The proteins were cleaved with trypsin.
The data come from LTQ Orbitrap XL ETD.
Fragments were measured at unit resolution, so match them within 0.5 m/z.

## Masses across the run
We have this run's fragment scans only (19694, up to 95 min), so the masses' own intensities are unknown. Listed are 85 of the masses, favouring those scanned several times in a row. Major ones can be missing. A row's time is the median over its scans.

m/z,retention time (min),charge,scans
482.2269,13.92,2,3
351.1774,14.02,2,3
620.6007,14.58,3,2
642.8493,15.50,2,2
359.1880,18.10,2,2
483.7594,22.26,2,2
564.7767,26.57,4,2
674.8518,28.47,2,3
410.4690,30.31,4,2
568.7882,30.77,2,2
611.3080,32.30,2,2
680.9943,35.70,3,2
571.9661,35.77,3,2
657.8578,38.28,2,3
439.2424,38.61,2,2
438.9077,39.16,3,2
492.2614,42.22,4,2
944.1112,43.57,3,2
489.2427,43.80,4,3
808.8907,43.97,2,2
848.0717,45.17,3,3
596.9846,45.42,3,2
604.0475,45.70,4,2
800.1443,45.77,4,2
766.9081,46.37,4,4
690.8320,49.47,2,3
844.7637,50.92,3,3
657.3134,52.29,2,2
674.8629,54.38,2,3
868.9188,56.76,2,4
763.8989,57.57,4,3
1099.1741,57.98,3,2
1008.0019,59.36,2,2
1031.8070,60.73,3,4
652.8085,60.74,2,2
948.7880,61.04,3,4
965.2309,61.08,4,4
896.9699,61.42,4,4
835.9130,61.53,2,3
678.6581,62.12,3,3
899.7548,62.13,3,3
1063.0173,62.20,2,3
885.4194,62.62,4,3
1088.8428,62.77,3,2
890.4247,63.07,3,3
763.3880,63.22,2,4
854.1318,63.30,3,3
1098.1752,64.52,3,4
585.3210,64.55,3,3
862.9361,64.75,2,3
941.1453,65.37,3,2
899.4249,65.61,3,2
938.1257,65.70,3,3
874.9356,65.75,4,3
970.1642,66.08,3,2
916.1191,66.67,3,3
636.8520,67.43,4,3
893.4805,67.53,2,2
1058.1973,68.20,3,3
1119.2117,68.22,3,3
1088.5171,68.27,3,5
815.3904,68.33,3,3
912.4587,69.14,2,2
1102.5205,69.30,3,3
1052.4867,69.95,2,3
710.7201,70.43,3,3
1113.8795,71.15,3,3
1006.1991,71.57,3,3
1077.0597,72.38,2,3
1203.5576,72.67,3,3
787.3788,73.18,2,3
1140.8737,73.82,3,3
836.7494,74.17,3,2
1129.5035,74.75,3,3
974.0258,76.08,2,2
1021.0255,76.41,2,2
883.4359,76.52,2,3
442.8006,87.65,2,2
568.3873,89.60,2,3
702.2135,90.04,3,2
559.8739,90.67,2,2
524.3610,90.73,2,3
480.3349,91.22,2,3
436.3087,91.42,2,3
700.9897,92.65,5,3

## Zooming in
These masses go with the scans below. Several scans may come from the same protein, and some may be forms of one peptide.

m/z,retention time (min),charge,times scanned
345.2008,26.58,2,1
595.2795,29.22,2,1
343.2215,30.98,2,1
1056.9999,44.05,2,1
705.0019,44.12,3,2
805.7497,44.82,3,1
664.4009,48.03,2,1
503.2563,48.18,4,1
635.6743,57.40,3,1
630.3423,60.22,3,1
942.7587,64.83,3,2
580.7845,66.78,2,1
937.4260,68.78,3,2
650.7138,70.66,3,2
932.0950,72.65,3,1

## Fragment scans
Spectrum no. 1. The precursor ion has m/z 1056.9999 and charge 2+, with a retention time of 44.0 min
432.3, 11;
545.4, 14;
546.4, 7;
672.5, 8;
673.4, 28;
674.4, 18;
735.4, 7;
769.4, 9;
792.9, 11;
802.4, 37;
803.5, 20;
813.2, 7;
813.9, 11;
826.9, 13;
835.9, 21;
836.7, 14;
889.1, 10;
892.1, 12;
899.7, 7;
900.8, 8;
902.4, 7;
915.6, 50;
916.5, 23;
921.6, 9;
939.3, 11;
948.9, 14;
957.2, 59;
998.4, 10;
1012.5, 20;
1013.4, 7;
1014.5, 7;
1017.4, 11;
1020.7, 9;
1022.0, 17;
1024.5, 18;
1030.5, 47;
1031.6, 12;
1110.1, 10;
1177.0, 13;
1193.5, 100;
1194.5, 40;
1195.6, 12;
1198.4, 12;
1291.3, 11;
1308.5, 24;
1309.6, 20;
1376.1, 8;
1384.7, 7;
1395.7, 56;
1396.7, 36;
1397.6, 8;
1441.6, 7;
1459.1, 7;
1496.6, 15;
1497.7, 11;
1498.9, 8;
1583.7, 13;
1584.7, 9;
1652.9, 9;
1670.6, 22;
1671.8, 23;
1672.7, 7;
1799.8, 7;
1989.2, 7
Suggested sequence: AEIESSTSDYDIEKLQER
Confidence: secure, 99%
Peak assignments: 1193.5 (y9), 957.2 (y16 2+), 1395.7 (y11), 915.6 (y7), 1030.5 (y8), 1194.5 (y9 13C), 802.4 (y6), 1396.7 (y11 13C), 673.4 (y5), 1308.5 (y10), 916.5 (y7 13C), 1671.8 (y14 13C), 1670.6 (y14), 835.9 (y14 2+), 1012.5 (y8-H2O or y17-H2O 2+), 803.5 (y6 13C), 1309.6 (y10 13C), 1496.6 (y12), 545.4 (y4), 826.9 (y14-H2O 2+), 1583.7 (y13), 1031.6 (y8 13C), 1198.4 (b11), 1497.7 (y12 13C), 432.3 (y3), 1584.7 (y13 13C), 902.4 (b9-H2O), 1799.8 (y15), 546.4 (y4 13C)

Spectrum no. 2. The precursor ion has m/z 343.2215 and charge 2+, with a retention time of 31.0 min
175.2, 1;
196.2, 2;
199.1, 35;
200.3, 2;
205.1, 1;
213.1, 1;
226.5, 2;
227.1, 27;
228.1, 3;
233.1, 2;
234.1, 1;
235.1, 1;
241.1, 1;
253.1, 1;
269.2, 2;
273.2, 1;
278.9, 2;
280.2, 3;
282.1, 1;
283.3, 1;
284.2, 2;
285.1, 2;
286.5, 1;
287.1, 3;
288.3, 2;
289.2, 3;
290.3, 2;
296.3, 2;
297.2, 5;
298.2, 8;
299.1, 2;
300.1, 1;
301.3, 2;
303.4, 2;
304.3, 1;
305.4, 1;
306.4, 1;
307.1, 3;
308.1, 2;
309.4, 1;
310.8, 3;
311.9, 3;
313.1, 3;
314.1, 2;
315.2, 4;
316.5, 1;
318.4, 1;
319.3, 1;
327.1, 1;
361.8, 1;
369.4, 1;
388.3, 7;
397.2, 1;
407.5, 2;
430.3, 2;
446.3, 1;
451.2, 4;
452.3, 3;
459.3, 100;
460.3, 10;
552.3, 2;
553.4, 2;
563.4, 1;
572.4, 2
Suggested sequence: ILAAAAR
Confidence: favoured, 65%
Other contenders: none of these (outside chance, 35%)
Peak assignments: 459.3 (y5), 199.1 (a2), 227.1 (b2), 460.3 (y5 13C), 298.2 (b3), 388.3 (y4), 280.2 (b3-H2O)

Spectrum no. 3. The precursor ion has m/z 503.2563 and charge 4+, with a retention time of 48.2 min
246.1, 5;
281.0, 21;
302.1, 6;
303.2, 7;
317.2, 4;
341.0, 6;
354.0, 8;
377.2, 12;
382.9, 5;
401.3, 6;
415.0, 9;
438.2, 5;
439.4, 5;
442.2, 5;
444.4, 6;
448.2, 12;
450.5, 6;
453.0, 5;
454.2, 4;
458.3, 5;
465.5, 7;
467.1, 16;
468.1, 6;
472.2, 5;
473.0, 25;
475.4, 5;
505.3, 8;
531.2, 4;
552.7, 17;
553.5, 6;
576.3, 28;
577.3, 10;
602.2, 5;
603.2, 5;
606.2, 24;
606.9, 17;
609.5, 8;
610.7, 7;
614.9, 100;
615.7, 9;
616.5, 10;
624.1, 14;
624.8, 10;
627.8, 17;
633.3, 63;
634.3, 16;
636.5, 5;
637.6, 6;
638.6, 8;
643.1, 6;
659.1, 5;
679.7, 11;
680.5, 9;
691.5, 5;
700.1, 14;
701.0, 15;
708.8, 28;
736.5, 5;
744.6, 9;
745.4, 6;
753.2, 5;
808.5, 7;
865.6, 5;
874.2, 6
Suggested sequence: EIELKDKFENMGAQMVK
Confidence: secure, 99%
Peak assignments: 614.9 (b10-H2O 2+), 633.3 (y6), 576.3 (y5), 708.8 (b12-H2O 2+), 627.8 (y16 3+), 634.3 (y6 13C), 467.1 (b4-H2O), 624.1 (b10 2+), 377.2 (y3), 577.3 (y5 13C), 505.3 (y4), 468.1 (b4-H2O 13C), 246.1 (y2)

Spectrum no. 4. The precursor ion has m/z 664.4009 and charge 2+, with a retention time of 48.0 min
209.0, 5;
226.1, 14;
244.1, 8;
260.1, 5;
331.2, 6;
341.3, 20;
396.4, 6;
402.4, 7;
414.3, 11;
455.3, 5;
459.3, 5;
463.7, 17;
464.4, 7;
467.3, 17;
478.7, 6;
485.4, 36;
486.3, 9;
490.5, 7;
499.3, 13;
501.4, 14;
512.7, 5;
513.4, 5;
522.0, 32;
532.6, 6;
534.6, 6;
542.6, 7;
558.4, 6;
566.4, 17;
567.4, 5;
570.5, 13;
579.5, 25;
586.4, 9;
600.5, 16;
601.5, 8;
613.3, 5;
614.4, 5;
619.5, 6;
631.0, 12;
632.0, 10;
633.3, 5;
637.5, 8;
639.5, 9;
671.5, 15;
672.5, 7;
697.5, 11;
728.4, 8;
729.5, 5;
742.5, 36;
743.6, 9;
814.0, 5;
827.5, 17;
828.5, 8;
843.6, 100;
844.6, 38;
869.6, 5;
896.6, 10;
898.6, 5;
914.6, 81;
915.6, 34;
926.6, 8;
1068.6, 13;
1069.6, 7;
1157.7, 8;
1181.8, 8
Suggested sequence: GIDKATAAVVAAIK
Confidence: secure, 99%
Peak assignments: 843.6 (y9), 914.6 (y10), 844.6 (y9 13C), 742.5 (y8), 485.4 (b5), 915.6 (y10 13C), 522.0 (y11 2+), 579.5 (y12 2+), 467.3 (b5-H2O), 827.5 (b9), 600.5 (y6), 671.5 (y7), 501.4 (y5), 570.5 (y12-H2O 2+), 1068.6 (b12), 499.3 (b11 2+), 414.3 (b4), 896.6 (y10-H2O), 486.3 (b5 13C), 743.6 (y8 13C), 586.4 (b6), 926.6 (b10), 828.5 (b9 13C), 601.5 (y6 13C), 728.4 (b8), 1181.8 (b13), 1157.7 (y12), 402.4 (y4), 1069.6 (b12 13C), 672.5 (y7 13C), 396.4 (b4-H2O), 558.4 (a6), 331.2 (y3), 260.1 (y2), 898.6 (a10)

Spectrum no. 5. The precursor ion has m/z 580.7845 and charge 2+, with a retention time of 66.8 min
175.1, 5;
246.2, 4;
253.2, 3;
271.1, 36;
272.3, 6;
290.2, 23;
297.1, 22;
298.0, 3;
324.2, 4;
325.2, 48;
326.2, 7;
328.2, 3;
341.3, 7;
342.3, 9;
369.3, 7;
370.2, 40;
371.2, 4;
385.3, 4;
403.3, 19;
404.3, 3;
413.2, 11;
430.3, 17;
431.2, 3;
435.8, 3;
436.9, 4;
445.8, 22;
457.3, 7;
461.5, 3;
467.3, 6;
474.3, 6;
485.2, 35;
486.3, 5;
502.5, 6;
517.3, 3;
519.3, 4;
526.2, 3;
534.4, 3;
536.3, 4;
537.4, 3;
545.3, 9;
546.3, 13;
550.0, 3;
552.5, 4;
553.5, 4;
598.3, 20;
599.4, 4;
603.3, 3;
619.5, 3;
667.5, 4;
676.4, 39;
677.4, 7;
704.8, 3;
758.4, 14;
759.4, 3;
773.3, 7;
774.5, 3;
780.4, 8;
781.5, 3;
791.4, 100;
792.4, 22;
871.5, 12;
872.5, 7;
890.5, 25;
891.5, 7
Suggested sequence: not identified

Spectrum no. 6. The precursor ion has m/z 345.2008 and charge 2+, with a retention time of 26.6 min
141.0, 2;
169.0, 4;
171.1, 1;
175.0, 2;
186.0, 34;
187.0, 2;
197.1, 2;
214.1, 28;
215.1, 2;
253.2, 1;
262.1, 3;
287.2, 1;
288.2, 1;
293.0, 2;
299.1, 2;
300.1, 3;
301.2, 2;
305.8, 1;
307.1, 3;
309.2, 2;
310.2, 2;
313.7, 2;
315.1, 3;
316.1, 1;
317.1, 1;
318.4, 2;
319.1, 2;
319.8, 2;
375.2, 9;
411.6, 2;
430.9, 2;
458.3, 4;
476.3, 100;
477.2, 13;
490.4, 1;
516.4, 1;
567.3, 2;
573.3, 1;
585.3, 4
Suggested sequence: GVGTVTR
Confidence: outside chance, 25%
Other contenders: SVAGLSR (outside chance, 10%); none of these (favoured, 65%)
Peak assignments under the best match: 476.3 (y4), 186.0 (a3), 214.1 (b3), 477.2 (y4 13C), 375.2 (y3), 458.3 (y4-H2O), 315.1 (b4), 175.0 (y1)

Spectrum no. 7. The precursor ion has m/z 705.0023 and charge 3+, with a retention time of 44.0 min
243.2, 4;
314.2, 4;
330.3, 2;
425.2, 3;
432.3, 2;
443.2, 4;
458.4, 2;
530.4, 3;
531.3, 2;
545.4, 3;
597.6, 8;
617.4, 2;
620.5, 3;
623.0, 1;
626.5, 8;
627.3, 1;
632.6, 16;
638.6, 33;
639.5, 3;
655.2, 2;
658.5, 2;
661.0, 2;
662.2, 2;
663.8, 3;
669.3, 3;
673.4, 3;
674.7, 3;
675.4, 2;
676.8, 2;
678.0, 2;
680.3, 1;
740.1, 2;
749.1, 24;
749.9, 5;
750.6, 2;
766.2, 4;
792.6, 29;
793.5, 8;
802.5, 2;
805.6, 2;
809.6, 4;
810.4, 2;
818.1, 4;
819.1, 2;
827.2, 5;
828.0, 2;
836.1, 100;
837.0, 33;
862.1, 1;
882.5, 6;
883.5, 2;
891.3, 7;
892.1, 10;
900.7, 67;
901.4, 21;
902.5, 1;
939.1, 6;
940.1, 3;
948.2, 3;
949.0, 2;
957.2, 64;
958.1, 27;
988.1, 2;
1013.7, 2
The same neutral mass as scan 1, in a different charge state and at about the same time. Shared peaks include scan 1's y4, y5, y6, y14 2+ and y16 2+.
Suggested sequence: AEIESSTSDYDIEKLQER
Confidence: secure, 99%
Peak assignments: 836.1 (y14 2+), 900.7 (y15 2+), 957.2 (y16 2+), 638.6 (y16 3+), 792.6 (y13 2+), 749.1 (y12 2+), 314.2 (b3), 443.2 (b4), 545.4 (y4), 673.4 (y5), 530.4 (b5), 425.2 (b4-H2O), 458.4 (y7 2+), 802.5 (y6)

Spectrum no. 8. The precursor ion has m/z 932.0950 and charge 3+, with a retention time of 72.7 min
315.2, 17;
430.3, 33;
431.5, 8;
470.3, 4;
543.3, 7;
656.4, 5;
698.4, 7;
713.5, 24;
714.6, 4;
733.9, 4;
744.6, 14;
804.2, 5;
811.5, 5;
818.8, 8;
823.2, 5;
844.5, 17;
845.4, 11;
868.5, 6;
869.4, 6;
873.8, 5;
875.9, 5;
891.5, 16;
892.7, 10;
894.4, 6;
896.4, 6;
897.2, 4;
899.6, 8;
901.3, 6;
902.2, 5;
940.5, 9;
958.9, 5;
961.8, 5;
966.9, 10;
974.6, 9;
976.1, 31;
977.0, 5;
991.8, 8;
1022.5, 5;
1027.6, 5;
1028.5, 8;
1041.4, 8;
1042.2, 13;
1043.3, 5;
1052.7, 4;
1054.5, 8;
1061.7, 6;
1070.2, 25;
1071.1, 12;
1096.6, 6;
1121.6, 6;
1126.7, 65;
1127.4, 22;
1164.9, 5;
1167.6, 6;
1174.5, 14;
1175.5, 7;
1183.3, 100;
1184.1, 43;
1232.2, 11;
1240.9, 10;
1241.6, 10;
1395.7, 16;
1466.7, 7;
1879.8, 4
Suggested sequence: SGTGSFGFNASTGEYGDMIAMGILDPAK
Confidence: probable, 90%
Peak assignments: 1183.3 (b24 2+), 1126.7 (b23 2+), 430.3 (y4), 976.1 (b20 2+), 1070.2 (b22 2+), 713.5 (y7), 315.2 (y3), 844.5 (y8), 891.5 (y17 2+), 845.4 (y8 13C), 966.9 (b20-H2O 2+), 1240.9 (b25 2+), 940.5 (b19 2+), 1041.4 (b21 2+), 1028.5 (y10), 543.3 (y5), 1096.6 (b12-H2O), 1027.6 (y20 2+), 656.4 (y6), 1879.8 (b19), 714.6 (y7 13C)

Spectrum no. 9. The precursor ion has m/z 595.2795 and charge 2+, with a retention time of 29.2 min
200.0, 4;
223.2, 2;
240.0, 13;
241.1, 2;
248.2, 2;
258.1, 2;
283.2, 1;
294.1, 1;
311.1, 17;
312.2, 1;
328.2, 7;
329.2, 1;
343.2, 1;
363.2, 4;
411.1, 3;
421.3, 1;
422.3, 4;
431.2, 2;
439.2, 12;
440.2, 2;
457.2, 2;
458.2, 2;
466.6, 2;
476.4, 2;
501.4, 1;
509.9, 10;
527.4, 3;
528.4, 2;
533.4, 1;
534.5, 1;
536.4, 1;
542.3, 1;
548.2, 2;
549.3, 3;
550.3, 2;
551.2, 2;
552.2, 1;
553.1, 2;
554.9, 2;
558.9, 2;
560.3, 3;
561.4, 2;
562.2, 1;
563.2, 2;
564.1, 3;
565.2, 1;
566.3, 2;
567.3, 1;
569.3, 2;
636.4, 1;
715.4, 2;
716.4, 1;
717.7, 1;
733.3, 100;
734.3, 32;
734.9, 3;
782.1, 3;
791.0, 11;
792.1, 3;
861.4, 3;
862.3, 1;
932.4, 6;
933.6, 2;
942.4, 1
Suggested sequence: EQAQPC[Carbamidomethyl]LDTK
Confidence: secure, 99%
Peak assignments: 733.3 (y6), 734.3 (y6 13C), 311.1 (b3-H2O), 240.0 (b2-H2O), 439.2 (b4-H2O), 932.4 (y8), 363.2 (y3), 861.4 (y7), 933.6 (y8 13C), 715.4 (y6-H2O), 258.1 (b2), 862.3 (y7 13C), 716.4 (y6-H2O 13C)

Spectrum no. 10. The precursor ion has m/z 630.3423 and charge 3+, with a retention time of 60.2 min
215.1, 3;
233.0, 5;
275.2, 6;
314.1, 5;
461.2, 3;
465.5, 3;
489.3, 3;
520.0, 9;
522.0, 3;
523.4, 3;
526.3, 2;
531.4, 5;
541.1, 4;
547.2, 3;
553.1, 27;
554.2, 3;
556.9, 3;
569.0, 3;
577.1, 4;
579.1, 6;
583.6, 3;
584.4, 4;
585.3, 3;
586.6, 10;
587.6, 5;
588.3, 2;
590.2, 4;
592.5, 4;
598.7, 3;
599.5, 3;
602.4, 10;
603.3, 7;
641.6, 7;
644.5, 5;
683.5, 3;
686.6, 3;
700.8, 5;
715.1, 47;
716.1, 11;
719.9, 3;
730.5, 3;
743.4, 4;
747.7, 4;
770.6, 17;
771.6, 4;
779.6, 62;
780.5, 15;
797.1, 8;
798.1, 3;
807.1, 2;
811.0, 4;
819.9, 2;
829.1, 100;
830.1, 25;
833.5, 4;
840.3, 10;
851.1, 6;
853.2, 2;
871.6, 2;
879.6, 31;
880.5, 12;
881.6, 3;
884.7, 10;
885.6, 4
Suggested sequence: MTVEM[Oxidation]ENPLILLVDKK
Confidence: secure, 99%
Peak assignments: 829.1 (y14 2+), 779.6 (y13 2+), 715.1 (y12 2+), 879.6 (y15 2+), 553.1 (y14 3+), 770.6 (y13-H2O 2+), 602.4 (y5), 586.6 (y15 3+), 520.0 (y9 2+ or y13 3+), 275.2 (y2), 851.1 (b7), 233.0 (b2), 590.2 (b5-H2O), 461.2 (b4), 489.3 (y4)

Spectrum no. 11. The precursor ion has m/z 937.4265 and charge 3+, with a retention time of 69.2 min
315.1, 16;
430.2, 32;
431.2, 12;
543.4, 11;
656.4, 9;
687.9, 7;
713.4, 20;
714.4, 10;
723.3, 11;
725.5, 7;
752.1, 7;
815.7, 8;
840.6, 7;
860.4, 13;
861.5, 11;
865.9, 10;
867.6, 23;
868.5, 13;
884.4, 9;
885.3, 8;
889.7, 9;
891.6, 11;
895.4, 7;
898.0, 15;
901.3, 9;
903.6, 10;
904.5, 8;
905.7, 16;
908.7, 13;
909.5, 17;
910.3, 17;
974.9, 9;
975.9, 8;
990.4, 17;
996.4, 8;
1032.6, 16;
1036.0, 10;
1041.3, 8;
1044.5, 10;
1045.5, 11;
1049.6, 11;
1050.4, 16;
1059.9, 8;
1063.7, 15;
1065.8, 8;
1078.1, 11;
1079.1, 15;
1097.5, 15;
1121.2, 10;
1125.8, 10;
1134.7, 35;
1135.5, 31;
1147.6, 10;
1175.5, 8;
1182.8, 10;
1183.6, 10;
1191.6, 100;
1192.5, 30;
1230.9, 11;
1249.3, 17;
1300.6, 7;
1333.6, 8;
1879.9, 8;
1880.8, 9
Relative to scan 8, this peptide measures about 15.99 Da heavier. The peaks in common include scan 8's b19, y3, y4, y5, y6 and y7. Shifted by that mass, divided by the ion's charge: scan 8's b21 2+ to 1049.6, b22 2+ to 1078.1, b23 2+ to 1134.7, y8 to 860.4, y10 to 1044.5.
Suggested sequence: SGTGSFGFNASTGEYGDMIAM[Oxidation]GILDPAK
Confidence: probable, 90%
Peak assignments: 1134.7 (b23 2+), 430.2 (y4), 713.4 (y7), 909.5 (b10-NH3), 315.1 (y3), 1097.5 (b12-NH3), 860.4 (y8), 431.2 (y4 13C), 1049.6 (b21 2+), 1078.1 (b22 2+), 723.3 (b8-H2O or b15-H2O 2+), 543.4 (y5), 1044.5 (y10), 714.4 (y7 13C), 1036.0 (y20 2+), 1880.8 (b19 13C), 656.4 (y6), 1175.5 (y11), 1879.9 (b19), 996.4 (b11-NH3), 1333.6 (y26 2+), 752.1 (b16-H2O 2+), 1300.6 (b14)

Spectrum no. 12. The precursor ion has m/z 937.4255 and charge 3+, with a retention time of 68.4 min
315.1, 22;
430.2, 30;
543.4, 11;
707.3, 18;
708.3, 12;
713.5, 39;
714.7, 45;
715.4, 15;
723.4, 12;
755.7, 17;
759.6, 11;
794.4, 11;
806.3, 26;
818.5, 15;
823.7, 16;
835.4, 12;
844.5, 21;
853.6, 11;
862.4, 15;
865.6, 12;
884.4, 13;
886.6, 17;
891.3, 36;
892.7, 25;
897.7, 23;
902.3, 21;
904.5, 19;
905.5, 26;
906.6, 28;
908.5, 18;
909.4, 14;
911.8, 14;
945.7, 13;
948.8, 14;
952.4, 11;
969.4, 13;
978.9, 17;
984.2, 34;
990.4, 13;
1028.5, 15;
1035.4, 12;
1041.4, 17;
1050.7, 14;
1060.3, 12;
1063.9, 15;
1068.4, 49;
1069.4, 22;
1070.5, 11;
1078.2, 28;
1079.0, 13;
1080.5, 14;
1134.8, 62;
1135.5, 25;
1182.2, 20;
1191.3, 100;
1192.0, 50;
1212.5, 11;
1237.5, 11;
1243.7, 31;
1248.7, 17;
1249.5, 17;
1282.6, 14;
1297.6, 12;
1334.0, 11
Same precursor as scan 11. A modification may sit on another residue here, which would move the fragments between the two sites. Recurring here: scan 11's b22 2+, b23 2+, y3, y4, y5, y7 and y26 2+.
Suggested sequence: SGTGSFGFNASTGEYGDM[Oxidation]IAMGILDPAK
Confidence: probable, 90%
Peak assignments: 1191.3 (b24 2+), 1134.8 (b23 2+), 713.5 (y7), 984.2 (b20 2+), 430.2 (y4), 1078.2 (b22 2+), 315.1 (y3), 844.5 (y8), 1182.2 (b24-H2O 2+), 908.5 (b10-H2O), 755.7 (y14 2+), 1248.7 (b25 2+), 978.9 (y19 2+), 1028.5 (y10), 818.5 (b17 2+), 909.4 (b10-H2O 13C), 948.8 (b19 2+), 723.4 (b15-H2O 2+ or b8-H2O), 1035.4 (y20 2+), 1334.0 (y26 2+), 543.4 (y5)

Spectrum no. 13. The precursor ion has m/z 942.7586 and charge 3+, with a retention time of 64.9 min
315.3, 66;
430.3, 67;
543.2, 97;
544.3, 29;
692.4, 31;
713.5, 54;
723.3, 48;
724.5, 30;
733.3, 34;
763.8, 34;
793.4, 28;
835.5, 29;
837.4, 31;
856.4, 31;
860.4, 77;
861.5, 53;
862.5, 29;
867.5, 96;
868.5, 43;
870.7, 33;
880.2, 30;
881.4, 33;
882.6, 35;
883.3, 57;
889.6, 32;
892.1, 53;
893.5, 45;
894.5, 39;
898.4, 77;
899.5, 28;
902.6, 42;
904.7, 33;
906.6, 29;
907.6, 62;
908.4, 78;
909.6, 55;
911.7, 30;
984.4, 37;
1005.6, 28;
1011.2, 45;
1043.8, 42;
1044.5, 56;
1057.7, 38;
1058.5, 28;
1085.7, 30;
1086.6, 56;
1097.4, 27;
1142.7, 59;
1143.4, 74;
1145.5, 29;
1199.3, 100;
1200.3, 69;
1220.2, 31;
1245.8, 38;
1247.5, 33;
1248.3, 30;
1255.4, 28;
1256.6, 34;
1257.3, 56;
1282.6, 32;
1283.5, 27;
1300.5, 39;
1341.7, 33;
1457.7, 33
Compared with scan 11, this peptide measures about 16.00 Da heavier. The peaks in common include that scan's b14, y3, y4, y5, y7, y8 and y10. Moved by the same mass, divided by the ion's charge: scan 11's b21 2+ to 1057.7, b22 2+ to 1085.7, b23 2+ to 1142.7, y20 2+ to 1043.8, y26 2+ to 1341.7.
Suggested sequence: SGTGSFGFNASTGEYGDM[Oxidation]IAM[Oxidation]GILDPAK
Confidence: probable, 90%
Peak assignments: 1199.3 (b24 2+), 543.2 (y5), 860.4 (y8), 430.3 (y4), 315.3 (y3), 907.6 (y17 2+), 1142.7 (b23 2+), 1044.5 (y10), 713.5 (y7), 892.1 (b18 2+), 861.5 (y8 13C), 723.3 (b15-H2O 2+ or b8-H2O), 1043.8 (y20 2+), 1300.5 (b14), 1057.7 (b21 2+), 1256.6 (b25 2+), 763.8 (y14 2+), 1341.7 (y26 2+), 1085.7 (b22 2+), 1145.5 (y22 2+), 544.3 (y5 13C), 1097.4 (b12-NH3)

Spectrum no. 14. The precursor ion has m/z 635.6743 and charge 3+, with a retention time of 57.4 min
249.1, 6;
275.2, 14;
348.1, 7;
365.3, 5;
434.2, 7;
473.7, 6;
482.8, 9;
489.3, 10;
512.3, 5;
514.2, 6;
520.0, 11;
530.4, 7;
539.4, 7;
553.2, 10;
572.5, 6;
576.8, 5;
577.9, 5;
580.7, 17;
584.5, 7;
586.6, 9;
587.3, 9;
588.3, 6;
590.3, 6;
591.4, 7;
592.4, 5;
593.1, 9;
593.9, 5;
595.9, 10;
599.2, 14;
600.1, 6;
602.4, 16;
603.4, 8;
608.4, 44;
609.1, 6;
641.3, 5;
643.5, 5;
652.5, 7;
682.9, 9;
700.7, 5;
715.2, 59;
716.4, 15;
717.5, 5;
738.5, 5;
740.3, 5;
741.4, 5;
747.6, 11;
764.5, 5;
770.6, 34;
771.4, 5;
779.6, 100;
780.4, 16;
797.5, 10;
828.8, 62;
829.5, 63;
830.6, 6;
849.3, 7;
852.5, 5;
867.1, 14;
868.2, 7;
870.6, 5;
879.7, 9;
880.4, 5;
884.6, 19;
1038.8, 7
Compared with scan 10, the neutral mass is about 16.00 Da heavier. Shared peaks include scan 10's y2, y4, y5, y13 2+, y14 3+ and y15 2+. Shifted by that mass: scan 10's b2 to 249.1, b7 to 867.1.
Suggested sequence: M[Oxidation]TVEM[Oxidation]ENPLILLVDKK
Confidence: secure, 99%
Peak assignments: 779.6 (y13 2+), 828.8 (y14 2+ or y7), 715.2 (y12 2+ or y6), 770.6 (y13-H2O 2+), 602.4 (y5), 275.2 (y2), 867.1 (b7), 520.0 (y9 2+ or y13 3+), 489.3 (y4), 595.9 (b10 2+), 553.2 (y14 3+), 879.7 (y15 2+), 586.6 (y15 3+ or b10-H2O 2+), 482.8 (b8 2+), 603.4 (y5 13C), 539.4 (b9 2+), 1038.8 (y9), 652.5 (b11 2+), 348.1 (b3), 868.2 (b7 13C), 849.3 (b7-H2O), 249.1 (b2), 641.3 (y11 2+), 576.8 (y10 2+)

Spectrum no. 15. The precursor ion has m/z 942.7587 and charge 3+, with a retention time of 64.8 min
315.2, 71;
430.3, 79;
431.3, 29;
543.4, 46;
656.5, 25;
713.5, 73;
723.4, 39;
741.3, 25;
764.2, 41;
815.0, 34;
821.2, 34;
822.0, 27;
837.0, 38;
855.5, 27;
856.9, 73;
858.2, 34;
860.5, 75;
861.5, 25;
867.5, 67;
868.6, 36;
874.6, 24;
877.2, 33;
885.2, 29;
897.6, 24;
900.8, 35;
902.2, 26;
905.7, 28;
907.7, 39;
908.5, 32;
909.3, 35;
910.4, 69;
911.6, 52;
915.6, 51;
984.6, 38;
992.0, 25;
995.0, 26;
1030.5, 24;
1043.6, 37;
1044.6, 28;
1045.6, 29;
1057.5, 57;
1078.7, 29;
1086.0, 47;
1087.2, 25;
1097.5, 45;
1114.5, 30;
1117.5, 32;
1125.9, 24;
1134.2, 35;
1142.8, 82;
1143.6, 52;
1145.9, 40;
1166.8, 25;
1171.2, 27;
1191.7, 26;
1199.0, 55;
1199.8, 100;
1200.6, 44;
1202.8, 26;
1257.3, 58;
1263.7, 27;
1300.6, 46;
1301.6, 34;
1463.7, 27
Same precursor as scan 13 and at about the same time. Shared peaks include that scan's y5, y7, y8, y10, y14 2+, y17 2+, y20 2+ and y22 2+.
Suggested sequence: SGTGSFGFNASTGEYGDM[Oxidation]IAM[Oxidation]GILDPAK
Confidence: secure, 99%
Peak assignments: 1142.8 (b23 2+), 430.3 (y4), 860.5 (y8), 856.9 (y16 2+), 713.5 (y7), 315.2 (y3), 1057.5 (b21 2+), 1199.0 (b24 2+), 1086.0 (b22 2+), 1300.6 (b14), 543.4 (y5), 1097.5 (b12-NH3), 764.2 (y14 2+), 1145.9 (y22 2+), 723.4 (b15-H2O 2+ or b8-H2O), 907.7 (y17 2+), 1043.6 (y20 2+), 1301.6 (b14 13C), 1117.5 (y21 2+), 908.5 (b10-H2O), 1114.5 (b12), 431.3 (y4 13C), 1044.6 (y10), 855.5 (b9), 1463.7 (b15), 1191.7 (y11), 741.3 (b8), 861.5 (y8 13C), 656.5 (y6)

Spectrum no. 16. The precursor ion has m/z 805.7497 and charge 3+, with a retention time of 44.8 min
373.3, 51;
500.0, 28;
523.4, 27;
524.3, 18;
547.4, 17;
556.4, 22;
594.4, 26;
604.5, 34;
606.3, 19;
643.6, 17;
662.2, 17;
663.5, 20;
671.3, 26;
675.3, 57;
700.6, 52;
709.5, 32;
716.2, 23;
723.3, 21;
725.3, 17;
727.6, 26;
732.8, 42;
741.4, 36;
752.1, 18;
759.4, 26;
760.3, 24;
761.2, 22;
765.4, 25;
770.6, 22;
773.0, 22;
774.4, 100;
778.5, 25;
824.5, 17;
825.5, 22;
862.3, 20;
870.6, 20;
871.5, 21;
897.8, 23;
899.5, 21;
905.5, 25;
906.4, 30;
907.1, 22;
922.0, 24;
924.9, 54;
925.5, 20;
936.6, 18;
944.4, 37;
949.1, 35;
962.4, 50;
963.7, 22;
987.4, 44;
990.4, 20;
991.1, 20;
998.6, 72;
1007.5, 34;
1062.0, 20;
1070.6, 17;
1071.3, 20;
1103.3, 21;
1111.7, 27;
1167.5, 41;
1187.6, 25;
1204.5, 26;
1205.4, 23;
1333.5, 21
Suggested sequence: VVIDKENTVIVDGAGTEAS[Formyl]VNTR
Confidence: favoured, 75%
Other contenders: VVIDKENTVIVDGAGTEASVNT[Formyl]R (outside chance, 10%); none of these (outside chance, 15%)
Peak assignments under the best match: 998.6 (b9), 675.3 (y6), 373.3 (y3-NH3), 962.4 (y9), 604.5 (y5), 709.5 (y14 2+), 906.4 (b18 2+), 500.0 (b9 2+), 1111.7 (b10), 727.6 (b14 2+), 905.5 (y8), 1187.6 (y12-H2O), 556.4 (b10 2+), 899.5 (b8), 663.5 (b12 2+), 1070.6 (b21 2+)

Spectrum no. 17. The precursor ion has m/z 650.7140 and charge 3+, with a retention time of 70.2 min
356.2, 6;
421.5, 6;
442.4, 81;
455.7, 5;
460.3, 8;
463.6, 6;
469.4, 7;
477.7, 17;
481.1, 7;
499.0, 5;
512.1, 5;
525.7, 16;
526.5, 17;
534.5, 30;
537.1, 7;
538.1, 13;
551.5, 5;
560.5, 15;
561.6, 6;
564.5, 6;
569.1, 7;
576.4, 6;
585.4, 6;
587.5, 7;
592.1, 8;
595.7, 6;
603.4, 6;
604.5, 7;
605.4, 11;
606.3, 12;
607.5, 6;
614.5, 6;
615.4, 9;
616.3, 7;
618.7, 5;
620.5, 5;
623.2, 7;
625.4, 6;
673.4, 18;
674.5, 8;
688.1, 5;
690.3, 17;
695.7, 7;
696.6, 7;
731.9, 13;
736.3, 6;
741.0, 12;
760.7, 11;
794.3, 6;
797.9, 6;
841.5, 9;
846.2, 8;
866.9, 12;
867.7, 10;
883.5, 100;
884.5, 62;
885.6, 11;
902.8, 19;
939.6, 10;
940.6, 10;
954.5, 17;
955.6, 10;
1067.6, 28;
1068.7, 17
Suggested sequence: KIDNLQELLPILENVAK
Confidence: secure, 99%
Peak assignments: 883.5 (y8), 442.4 (y8 2+), 884.5 (y8 13C), 534.5 (b9 2+), 1067.6 (b9), 902.8 (b16 2+ or y16-H2O 2+), 673.4 (y6), 954.5 (b8), 1068.7 (b9 13C), 477.7 (b8 2+), 866.9 (b15 2+), 760.7 (b13 2+), 955.6 (b8 13C), 841.5 (b7), 674.5 (y6 13C), 846.2 (y15-H2O 2+), 499.0 (y9 2+)

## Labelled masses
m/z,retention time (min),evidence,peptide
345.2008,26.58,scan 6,GVGTVTR (only a guess)
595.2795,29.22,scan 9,EQAQPC[Carbamidomethyl]LDTK
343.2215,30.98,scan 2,ILAAAAR (uncertain)
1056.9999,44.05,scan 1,AEIESSTSDYDIEKLQER
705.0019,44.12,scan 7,AEIESSTSDYDIEKLQER
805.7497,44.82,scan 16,VVIDKENTVIVDGAGTEAS[Formyl]VNTR (site uncertain)
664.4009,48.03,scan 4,GIDKATAAVVAAIK
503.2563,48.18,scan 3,EIELKDKFENMGAQMVK
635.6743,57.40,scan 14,M[Oxidation]TVEM[Oxidation]ENPLILLVDKK
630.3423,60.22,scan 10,MTVEM[Oxidation]ENPLILLVDKK
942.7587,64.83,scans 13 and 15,SGTGSFGFNASTGEYGDM[Oxidation]IAM[Oxidation]GILDPAK
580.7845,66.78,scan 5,unlabelled
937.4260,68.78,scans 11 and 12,SGTGSFGFNASTGEYGDM[Oxidation]IAMGILDPAK
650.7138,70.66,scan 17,KIDNLQELLPILENVAK
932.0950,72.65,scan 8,SGTGSFGFNASTGEYGDMIAMGILDPAK